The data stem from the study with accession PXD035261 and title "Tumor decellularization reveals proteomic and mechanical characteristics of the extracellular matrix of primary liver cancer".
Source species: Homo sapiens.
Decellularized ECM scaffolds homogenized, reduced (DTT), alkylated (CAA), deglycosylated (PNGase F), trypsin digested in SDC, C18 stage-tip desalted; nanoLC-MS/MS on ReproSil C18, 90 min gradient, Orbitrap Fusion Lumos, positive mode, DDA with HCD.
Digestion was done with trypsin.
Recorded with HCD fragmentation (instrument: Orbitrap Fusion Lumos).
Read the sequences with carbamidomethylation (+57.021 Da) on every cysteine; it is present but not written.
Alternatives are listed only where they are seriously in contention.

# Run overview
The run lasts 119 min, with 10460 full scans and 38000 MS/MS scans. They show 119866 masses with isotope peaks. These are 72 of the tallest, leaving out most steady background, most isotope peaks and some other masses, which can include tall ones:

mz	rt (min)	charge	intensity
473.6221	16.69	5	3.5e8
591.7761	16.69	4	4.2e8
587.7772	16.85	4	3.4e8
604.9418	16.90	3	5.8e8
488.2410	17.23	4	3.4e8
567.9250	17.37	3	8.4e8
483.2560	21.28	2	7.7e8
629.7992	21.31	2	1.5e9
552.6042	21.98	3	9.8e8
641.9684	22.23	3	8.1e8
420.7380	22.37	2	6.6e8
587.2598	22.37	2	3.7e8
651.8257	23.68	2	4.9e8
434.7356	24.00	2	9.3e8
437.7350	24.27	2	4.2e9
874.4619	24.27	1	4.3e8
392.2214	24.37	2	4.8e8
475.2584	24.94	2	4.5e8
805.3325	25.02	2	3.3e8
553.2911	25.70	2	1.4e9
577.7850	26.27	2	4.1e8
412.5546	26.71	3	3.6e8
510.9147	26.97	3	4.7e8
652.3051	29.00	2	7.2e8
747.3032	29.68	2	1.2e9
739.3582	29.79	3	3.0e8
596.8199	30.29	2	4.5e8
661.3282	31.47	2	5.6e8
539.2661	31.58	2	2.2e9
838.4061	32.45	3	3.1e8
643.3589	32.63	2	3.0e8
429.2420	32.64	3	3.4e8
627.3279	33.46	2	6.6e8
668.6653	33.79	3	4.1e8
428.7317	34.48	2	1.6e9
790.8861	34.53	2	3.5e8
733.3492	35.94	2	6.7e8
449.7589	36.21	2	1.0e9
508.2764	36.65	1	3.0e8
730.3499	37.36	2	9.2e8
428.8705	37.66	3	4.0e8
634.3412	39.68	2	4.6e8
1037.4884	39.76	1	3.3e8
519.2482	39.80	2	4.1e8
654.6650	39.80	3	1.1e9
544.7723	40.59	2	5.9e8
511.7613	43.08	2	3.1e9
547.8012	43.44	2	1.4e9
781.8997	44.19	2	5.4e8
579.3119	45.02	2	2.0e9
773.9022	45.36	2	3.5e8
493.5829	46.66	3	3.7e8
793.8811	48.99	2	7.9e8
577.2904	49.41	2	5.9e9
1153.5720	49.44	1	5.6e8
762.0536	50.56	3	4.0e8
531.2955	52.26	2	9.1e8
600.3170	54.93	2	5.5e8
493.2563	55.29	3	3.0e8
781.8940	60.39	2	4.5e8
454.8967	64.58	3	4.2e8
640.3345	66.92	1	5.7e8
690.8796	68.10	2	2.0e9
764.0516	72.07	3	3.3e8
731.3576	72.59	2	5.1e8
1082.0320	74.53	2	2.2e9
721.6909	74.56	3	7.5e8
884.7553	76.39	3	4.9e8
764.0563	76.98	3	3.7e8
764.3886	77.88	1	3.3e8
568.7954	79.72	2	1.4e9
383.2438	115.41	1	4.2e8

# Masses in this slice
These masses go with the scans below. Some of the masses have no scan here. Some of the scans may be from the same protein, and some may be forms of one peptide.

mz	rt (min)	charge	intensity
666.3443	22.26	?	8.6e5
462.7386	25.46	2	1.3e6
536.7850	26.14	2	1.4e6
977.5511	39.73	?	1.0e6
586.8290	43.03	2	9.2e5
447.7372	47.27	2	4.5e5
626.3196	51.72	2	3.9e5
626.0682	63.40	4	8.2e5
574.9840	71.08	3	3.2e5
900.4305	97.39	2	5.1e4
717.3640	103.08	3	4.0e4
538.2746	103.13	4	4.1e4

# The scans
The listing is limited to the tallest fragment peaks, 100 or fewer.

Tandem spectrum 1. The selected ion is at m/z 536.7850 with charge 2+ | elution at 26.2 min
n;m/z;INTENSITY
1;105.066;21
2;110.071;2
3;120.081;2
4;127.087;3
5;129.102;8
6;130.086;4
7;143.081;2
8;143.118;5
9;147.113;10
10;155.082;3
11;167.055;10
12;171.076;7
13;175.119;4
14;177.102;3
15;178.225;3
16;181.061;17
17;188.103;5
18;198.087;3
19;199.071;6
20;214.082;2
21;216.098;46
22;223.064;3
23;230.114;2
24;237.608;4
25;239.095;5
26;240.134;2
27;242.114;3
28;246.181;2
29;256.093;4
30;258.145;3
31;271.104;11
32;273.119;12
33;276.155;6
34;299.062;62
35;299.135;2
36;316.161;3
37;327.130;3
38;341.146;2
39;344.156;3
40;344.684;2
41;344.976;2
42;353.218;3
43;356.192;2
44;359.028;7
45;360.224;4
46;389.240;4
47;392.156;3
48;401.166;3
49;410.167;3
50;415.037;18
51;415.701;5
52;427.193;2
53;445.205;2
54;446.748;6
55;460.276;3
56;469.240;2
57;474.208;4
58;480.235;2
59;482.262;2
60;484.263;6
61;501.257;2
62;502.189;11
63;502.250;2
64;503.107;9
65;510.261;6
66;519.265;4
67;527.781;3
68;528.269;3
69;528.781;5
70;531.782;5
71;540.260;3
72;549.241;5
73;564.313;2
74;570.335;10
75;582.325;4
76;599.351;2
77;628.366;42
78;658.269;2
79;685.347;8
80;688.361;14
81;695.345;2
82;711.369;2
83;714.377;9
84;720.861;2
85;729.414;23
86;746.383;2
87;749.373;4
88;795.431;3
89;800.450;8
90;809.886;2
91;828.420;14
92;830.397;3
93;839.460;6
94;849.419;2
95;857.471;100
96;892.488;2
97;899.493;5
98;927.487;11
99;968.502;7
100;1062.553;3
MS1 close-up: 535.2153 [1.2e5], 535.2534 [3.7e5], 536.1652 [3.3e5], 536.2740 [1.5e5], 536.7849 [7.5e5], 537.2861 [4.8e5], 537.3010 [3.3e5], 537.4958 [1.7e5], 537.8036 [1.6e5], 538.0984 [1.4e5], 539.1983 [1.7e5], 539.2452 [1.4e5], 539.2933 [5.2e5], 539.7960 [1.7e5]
Fragment matches: 147.113: y1, 276.155: y2, 389.240: y3, 460.276: y4, 628.366: y6, 729.414: y7, 800.450: y8, 857.471: y9, 216.098: b2, 273.119: b3, 344.156: b4, 445.205: b5, 129.102: y1-H2O, 130.086: y1-NH3, 258.145: y2-H2O, 839.460: y9-H2O, 968.502: y10-NH3, 484.263: y10-H2O++, 198.087: b2-H2O, 199.071: b2-NH3, 256.093: b3-NH3, 327.130: b4-NH3, 427.193: b5-H2O, 188.103: a2, 316.161: a4, 527.781: prec-H2O++, 528.269: prec-NH3++, 143.081: int. AA, 230.114: int. GAT, 240.134: int. PAA, 353.218: int. PAAI, 482.262: int. PAAIE
Peptide: SQGATPAAIEK
Confidence: 99%
Runners-up: none found
Source protein: Collagen alpha-1(VI) chain (COL6A1, P12109)

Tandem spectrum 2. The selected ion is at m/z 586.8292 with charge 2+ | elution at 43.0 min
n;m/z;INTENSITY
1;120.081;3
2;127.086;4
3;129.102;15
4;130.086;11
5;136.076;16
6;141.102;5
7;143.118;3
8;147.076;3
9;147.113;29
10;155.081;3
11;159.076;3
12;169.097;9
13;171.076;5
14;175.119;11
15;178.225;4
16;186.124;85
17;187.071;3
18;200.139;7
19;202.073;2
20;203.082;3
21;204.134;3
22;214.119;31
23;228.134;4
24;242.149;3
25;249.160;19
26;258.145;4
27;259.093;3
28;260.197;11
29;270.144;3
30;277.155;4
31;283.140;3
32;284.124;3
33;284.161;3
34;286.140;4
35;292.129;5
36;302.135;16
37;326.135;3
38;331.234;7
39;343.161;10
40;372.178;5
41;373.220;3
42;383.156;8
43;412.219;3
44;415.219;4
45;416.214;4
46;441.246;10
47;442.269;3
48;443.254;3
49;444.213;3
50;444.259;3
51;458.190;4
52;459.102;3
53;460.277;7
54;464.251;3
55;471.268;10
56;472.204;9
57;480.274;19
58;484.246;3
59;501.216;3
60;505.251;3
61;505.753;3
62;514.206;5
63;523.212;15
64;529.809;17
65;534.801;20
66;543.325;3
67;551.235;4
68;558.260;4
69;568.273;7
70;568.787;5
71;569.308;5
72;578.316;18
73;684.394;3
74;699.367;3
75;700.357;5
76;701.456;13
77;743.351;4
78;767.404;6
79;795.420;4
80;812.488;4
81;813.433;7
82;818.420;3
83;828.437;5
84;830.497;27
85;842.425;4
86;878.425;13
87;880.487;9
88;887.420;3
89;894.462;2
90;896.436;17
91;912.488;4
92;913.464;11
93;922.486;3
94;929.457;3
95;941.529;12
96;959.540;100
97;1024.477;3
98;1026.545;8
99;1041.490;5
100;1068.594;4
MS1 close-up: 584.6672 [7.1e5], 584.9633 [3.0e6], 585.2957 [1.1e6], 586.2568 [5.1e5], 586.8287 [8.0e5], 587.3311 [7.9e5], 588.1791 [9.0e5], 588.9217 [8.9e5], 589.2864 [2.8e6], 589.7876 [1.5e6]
Fragment matches: 147.113: y1, 260.197: y2, 331.234: y3, 460.277: y4, 701.456: y6, 830.497: y7, 959.540: y8, 480.274: y8++, 529.809: y9++, 214.119: b2, 343.161: b3, 472.204: b4, 842.425: b7, 913.464: b8, 1026.545: b9, 129.102: y1-H2O, 130.086: y1-NH3, 442.269: y4-H2O, 443.254: y4-NH3, 812.488: y7-H2O, 941.529: y8-H2O, 471.268: y8-H2O++, 326.135: b3-NH3, 896.436: b8-NH3, 186.124: a2, 578.316: prec-NH3++, 258.145: int. KE, 259.093: int. Q[+0.9840]E, 372.178: int. Q[+0.9840]EL
Peptide: NVQ[+0.9840]ELKEAIK
Confidence: 99%
Runners-up: none found
Source protein: Collagen alpha-1(VI) chain (COL6A1, P12109)

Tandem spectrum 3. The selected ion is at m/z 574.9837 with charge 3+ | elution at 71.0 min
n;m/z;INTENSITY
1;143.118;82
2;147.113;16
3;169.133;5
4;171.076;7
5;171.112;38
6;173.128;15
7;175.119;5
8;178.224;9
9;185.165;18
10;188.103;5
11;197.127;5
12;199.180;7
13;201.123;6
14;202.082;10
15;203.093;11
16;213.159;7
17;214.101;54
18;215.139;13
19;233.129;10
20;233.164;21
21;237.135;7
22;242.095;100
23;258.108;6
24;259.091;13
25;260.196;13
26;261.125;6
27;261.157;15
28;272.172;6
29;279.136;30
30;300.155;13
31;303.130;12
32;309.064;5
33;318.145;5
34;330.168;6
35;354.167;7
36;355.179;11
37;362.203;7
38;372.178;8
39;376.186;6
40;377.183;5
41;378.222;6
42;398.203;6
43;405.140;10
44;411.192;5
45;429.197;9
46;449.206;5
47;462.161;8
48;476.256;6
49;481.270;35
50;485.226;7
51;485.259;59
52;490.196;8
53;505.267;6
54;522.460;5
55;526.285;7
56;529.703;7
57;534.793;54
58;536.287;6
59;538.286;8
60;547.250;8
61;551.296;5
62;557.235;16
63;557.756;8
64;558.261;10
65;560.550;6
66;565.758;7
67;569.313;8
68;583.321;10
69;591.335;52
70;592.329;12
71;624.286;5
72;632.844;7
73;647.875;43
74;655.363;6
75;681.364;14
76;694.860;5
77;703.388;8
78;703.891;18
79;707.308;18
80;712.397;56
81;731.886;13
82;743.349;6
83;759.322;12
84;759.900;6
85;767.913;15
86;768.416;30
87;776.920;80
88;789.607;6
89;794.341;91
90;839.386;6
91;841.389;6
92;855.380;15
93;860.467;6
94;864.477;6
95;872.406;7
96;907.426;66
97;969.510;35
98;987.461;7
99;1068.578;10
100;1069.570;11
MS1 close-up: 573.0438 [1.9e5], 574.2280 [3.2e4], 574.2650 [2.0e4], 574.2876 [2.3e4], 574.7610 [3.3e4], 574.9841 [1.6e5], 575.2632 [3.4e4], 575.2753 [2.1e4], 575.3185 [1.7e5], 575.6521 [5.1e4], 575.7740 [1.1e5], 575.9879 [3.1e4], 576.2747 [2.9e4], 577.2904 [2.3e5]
Fragment matches: 147.113: y1, 261.157: y2, 969.510: y9, 485.259: y9++, 1068.578: y10, 534.793: y10++, 591.335: y11++, 647.875: y12++, 712.397: y13++, 776.920: y14++, 171.112: b2, 300.155: b3, 429.197: b4, 655.363: b6, 476.256: y9-H2O++, 703.388: y13-H2O++, 703.891: y13-NH3++, 767.913: y14-H2O++, 143.118: a2, 569.313: prec-NH3+++, 185.165: int. LV-CO, 202.082: int. GGS, 213.159: int. LV, 259.091: int. EQ[+0.9840], 354.167: int. LEQ[+0.9840]-H2O, 372.178: int. LEQ[+0.9840]
Peptide: GLEQ[+0.9840]LLVGGSHLKENK
Confidence: 99%
Runners-up: none found
Source protein: Collagen alpha-1(VI) chain (COL6A1, P12109)

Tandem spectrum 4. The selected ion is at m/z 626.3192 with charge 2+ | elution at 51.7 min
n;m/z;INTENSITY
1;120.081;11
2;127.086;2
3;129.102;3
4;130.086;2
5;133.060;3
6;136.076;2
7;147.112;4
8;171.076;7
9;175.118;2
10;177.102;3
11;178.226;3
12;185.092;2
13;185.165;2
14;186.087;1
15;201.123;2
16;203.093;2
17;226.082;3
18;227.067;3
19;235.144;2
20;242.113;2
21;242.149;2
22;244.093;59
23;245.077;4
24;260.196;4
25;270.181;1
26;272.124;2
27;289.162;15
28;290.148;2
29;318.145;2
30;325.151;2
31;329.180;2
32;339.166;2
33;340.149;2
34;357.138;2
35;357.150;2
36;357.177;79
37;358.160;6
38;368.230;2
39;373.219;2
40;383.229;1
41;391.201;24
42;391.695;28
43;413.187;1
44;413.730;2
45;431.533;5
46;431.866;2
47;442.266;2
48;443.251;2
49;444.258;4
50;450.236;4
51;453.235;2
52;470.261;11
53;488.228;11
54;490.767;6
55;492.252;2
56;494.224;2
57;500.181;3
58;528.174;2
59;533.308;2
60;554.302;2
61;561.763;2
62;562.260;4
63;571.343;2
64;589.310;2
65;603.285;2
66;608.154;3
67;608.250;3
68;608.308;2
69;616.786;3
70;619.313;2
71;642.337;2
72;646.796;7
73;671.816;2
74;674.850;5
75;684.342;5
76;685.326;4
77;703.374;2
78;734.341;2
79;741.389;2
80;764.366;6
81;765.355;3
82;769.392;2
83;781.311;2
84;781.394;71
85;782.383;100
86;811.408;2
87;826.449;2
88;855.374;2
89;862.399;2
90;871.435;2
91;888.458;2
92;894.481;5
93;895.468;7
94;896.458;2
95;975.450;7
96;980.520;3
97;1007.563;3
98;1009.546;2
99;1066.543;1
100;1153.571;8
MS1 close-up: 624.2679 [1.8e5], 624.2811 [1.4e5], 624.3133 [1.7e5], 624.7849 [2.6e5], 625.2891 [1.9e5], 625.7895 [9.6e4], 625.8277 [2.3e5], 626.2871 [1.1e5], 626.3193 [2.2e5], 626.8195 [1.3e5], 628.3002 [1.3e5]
Fragment matches: 175.118: y1, 289.162: y2, 685.326: y6, 782.383: y7, 391.695: y7++, 895.468: y8, 244.093: b2, 357.177: b3, 470.261: b4, 764.366: y7-H2O, 765.355: y7-NH3, 226.082: b2-H2O, 227.067: b2-NH3, 339.166: b3-H2O, 340.149: b3-NH3, 453.235: b4-NH3, 329.180: a3, 442.266: a4, 185.092: int. PS, 242.149: int. QL, 494.224: int. PPSPN[+0.9840]
Peptide: DQLLPPSPN[+0.9840]NR
Confidence: 90%
Runners-up: none found
Source protein: Collagen alpha-1(VI) chain (COL6A1, P12109)

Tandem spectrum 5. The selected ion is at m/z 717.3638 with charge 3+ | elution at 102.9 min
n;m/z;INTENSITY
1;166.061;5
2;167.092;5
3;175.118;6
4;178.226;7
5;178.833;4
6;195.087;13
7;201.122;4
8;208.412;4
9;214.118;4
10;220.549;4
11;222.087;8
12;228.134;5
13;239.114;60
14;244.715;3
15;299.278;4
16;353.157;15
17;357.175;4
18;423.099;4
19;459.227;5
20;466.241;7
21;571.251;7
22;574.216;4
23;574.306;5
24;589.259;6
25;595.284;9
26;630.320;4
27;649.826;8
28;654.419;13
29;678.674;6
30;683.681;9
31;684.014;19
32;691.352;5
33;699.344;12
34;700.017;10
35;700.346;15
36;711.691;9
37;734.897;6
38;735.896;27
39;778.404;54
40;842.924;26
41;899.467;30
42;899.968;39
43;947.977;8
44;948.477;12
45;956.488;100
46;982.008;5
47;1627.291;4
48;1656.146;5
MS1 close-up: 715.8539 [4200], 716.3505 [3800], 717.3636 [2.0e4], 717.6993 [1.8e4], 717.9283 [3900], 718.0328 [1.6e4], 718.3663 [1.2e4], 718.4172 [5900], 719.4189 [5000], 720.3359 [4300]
Fragment matches: 175.118: y1, 778.404: y12++, 842.924: y13++, 899.467: y14++, 956.488: y15++, 683.681: y16+++, 239.114: b2, 353.157: b3, 466.241: b4, 595.284: b5, 947.977: y15-NH3++, 711.691: prec-NH3+++, 228.134: int. NL, 357.175: int. NLE, 684.014: y16+++ 13C, 899.968: y14++ 13C, 948.477: y15-NH3++ 13C
Peptide: THNLEPYFESFINNLRR
Confidence: 90%
Runners-up: none found
Source protein: Keratin, type II cytoskeletal 1 (KRT1, P04264) (or a close relative), a common contaminant

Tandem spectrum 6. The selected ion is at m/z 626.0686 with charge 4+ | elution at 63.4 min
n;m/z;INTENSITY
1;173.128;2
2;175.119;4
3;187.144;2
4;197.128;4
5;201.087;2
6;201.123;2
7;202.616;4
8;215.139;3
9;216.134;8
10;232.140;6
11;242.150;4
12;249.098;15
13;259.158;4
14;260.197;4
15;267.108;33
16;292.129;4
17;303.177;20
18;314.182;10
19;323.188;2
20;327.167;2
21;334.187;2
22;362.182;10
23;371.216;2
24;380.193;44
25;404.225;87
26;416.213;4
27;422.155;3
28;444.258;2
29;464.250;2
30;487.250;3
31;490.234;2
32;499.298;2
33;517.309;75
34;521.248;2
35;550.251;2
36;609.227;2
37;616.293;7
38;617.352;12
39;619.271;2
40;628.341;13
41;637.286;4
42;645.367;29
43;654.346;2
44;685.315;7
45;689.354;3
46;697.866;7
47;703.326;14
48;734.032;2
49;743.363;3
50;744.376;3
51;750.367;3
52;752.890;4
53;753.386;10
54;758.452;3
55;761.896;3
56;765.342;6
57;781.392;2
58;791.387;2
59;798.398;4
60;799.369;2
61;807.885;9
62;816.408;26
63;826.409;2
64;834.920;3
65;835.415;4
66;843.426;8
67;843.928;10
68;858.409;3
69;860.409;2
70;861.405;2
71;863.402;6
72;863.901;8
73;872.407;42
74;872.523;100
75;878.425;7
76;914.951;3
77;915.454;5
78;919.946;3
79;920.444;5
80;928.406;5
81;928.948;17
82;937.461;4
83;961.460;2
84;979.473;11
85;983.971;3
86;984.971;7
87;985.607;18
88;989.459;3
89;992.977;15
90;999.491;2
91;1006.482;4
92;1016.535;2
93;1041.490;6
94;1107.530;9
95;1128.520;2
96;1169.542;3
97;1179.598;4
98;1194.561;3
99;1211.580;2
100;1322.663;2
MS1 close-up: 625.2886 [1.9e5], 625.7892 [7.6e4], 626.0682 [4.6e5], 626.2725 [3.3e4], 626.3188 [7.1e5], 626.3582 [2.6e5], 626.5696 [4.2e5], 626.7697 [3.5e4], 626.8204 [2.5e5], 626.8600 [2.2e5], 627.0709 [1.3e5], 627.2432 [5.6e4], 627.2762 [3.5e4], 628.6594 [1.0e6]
Fragment matches: 175.119: y1, 232.140: y2, 303.177: y3, 404.225: y4, 202.616: y4++, 517.309: y5, 259.158: y5++, 645.367: y6, 323.188: y6++, 758.452: y7, 1016.535: y9, 1179.598: y10, 654.346: y11++, 697.866: y12++, 761.896: y13++, 843.426: y14++, 216.134: b2, 416.213: b4, 487.250: b5, 616.293: b6, 703.326: b7, 816.408: b8, 979.473: b9, 1107.530: b10, 1194.561: b11, 1322.663: b12, 743.363: b13++, 807.885: b14++, 872.407: b15++, 928.948: b16++, 992.977: b17++, 499.298: y5-H2O, 628.341: y6-NH3, 314.182: y6-H2O++, 371.216: y7-NH3++, 689.354: y12-NH3++, 752.890: y13-H2O++, 753.386: y13-NH3++, 834.920: y14-NH3++, 685.315: b7-H2O, 798.398: b8-H2O, 961.460: b9-H2O, 863.402: b15-H2O++, 919.946: b16-H2O++, 983.971: b17-H2O++, 173.128: int. SL-CO, 187.144: int. IT-CO, 197.128: int. IT-H2O, 201.087: int. AE, 201.123: int. SL, 215.139: int. IT, 242.150: int. LQ, 292.129: int. YQ, 422.155: int. YEE, 550.251: int. KYEE, 835.415: y14-NH3++ 13C, 843.928: y14++ 13C, 863.901: b15-H2O++ 13C, 920.444: b16-H2O++ 13C
Peptide: SKAEAESLYQSKYEELQITAGR
Confidence: 99%
Runners-up: none found
Source protein: Keratin, type II cytoskeletal 1 (KRT1, P04264) (or a close relative), a common contaminant

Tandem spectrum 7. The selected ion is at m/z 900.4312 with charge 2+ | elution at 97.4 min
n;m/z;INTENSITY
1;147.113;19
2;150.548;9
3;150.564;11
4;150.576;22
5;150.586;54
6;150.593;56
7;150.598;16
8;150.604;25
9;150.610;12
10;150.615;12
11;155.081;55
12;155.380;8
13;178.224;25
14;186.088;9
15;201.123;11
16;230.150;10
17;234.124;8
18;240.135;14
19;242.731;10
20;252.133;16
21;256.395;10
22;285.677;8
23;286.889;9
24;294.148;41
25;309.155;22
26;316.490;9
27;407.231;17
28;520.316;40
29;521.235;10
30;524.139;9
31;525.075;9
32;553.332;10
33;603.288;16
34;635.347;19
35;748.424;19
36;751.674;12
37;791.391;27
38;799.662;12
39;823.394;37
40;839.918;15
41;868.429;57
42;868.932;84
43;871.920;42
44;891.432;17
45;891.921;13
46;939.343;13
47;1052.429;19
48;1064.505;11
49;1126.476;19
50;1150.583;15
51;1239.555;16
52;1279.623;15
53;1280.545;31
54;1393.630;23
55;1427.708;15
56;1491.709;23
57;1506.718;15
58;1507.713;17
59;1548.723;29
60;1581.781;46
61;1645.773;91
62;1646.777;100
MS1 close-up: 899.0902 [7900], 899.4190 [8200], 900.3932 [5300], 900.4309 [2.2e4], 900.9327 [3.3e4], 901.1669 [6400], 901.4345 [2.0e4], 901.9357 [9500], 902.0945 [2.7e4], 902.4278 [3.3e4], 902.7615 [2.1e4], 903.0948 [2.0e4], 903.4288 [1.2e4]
Fragment matches: 147.113: y1, 294.148: y2, 407.231: y3, 520.316: y4, 635.347: y5, 748.424: y6, 1150.583: y9, 1279.623: y10, 1491.709: y12, 1548.723: y13, 1645.773: y14, 823.394: y14++, 871.920: y15++, 155.081: b2, 252.133: b3, 309.155: b4, 521.235: b6, 939.343: b9, 1052.429: b10, 1280.545: b12, 1393.630: b13, 1506.718: b14, 230.150: y2-CH4SO, 1427.708: y12-CH4SO, 1581.781: y14-CH4SO, 791.391: y14-CH4SO++, 839.918: y15-CH4SO++, 234.124: b3-H2O, 868.429: prec-CH4SO++, 891.432: prec-H2O++, 891.921: prec-NH3++, 868.932: prec-CH4SO++ 13C, 1507.713: b14 13C, 1646.777: y14 13C
Peptide: GPPGPDECEILDIIM[+15.9949]K
Confidence: 99%
Runners-up: none found
Source protein: Collagen alpha-1(VI) chain (COL6A1, P12109)

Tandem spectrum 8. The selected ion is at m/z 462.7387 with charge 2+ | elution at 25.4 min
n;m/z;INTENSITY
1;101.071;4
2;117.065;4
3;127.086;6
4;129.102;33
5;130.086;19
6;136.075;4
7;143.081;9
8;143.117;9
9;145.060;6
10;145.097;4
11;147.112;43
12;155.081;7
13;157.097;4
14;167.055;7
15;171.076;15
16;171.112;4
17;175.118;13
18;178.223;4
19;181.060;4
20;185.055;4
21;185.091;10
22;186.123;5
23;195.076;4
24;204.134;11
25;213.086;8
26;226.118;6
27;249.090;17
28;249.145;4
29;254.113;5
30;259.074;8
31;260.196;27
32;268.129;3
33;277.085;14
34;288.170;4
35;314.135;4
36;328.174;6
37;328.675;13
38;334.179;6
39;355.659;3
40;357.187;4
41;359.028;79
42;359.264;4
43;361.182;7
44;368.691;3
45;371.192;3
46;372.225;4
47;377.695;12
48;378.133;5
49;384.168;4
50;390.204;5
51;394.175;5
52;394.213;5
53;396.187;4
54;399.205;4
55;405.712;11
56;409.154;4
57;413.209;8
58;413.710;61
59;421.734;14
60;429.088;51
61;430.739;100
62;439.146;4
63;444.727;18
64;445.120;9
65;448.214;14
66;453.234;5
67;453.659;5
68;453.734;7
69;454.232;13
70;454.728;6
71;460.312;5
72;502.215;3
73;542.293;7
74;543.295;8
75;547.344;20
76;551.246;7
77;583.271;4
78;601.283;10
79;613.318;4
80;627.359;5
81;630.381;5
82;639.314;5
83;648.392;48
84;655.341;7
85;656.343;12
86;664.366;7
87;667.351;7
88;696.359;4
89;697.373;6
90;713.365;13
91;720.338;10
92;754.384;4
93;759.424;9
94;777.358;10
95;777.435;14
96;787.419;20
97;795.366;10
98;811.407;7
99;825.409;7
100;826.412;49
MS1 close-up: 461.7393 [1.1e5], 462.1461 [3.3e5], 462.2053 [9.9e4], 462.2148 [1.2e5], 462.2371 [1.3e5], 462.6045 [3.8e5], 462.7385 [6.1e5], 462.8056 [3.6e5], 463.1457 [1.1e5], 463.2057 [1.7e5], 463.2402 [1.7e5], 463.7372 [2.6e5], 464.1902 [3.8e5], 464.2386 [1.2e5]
Fragment matches: 147.112: y1, 260.196: y2, 359.264: y3, 460.312: y4, 547.344: y5, 648.392: y6, 777.435: y7, 277.085: b2, 378.133: b3, 129.102: y1-H2O, 130.086: y1-NH3, 630.381: y6-H2O, 759.424: y7-H2O, 213.086: b2-CH4SO, 259.074: b2-H2O, 314.135: b3-CH4SO, 502.215: b5-CH4SO, 601.283: b6-CH4SO, 249.090: a2, 430.739: prec-CH4SO++, 453.734: prec-H2O++
Peptide: M[+15.9949]ETSTVLK
Confidence: 98%
Runners-up: none found
Source protein: Collagen alpha-1(XII) chain (COL12A1, Q99715)

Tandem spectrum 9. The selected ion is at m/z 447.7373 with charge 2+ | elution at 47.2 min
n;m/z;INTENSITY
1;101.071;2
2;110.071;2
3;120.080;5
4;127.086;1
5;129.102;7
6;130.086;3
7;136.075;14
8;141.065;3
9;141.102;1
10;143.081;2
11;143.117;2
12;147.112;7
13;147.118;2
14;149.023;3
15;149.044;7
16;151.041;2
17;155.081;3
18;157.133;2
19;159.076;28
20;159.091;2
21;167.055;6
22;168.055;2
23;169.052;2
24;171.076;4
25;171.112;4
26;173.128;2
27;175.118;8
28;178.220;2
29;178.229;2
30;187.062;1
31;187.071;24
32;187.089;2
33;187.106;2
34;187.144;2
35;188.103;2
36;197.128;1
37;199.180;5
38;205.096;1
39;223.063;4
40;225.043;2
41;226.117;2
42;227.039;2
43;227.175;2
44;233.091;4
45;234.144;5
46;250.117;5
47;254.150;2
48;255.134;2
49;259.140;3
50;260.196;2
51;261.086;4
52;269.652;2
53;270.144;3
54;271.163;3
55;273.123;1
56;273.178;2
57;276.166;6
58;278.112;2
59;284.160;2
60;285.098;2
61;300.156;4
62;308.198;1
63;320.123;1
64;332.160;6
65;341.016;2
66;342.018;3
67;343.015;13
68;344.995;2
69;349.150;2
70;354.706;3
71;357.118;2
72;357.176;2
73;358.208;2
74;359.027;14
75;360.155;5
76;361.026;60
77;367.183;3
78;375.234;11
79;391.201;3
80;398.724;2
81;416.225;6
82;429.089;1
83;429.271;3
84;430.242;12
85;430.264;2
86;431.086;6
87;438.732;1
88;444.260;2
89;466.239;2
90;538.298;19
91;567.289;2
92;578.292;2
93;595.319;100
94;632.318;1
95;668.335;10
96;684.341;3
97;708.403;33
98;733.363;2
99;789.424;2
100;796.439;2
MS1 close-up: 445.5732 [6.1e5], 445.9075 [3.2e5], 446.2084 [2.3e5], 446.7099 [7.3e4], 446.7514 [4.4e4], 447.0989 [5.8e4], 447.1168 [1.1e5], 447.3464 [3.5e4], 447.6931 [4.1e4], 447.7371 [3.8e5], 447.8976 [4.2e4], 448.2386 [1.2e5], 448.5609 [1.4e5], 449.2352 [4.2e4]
Fragment matches: 175.118: y1, 276.166: y2, 375.234: y3, 538.298: y4, 269.652: y4++, 595.319: y5, 708.403: y6, 354.706: y6++, 187.071: b2, 300.156: b3, 357.176: b4, 259.140: y2-NH3, 358.208: y3-NH3, 578.292: y5-NH3, 159.076: a2, 438.732: prec-H2O++, 143.117: int. LG-CO, 171.112: int. LG, 136.075: imm(Y)
Peptide: DALGYVTR
Confidence: 99%
Runners-up: none found
Source protein: Collagen alpha-1(VI) chain (COL6A1, P12109)

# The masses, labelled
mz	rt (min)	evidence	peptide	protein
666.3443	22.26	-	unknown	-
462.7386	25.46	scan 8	M[+15.9949]ETSTVLK	COL12A1
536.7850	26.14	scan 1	SQGATPAAIEK	COL6A1
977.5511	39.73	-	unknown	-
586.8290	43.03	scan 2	NVQ[+0.9840]ELKEAIK	COL6A1
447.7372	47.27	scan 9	DALGYVTR	COL6A1
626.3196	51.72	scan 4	DQLLPPSPN[+0.9840]NR	COL6A1
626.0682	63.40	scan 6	SKAEAESLYQSKYEELQITAGR	KRT1 (or a close relative), a contaminant
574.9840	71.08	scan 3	GLEQ[+0.9840]LLVGGSHLKENK	COL6A1
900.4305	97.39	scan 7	GPPGPDECEILDIIM[+15.9949]K	COL6A1
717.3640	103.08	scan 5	THNLEPYFESFINNLRR	KRT1 (or a close relative), a contaminant
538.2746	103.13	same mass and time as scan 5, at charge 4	THNLEPYFESFINNLRR	KRT1 (or a close relative), a contaminant

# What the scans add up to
- Scans 1, 2, 3, 4, 7 and 9: 6 peptides of Collagen alpha-1(VI) chain (COL6A1, P12109). These scans cover residues 136-151, 587-602, 683-692, 712-722, 918-925 and 947-957 of its 1028 residues.
- Scans 5 and 6: 2 peptides of Keratin, type II cytoskeletal 1 (KRT1, P04264), a common contaminant. These scans cover residues 224-240 and 365-386 of its 644 residues.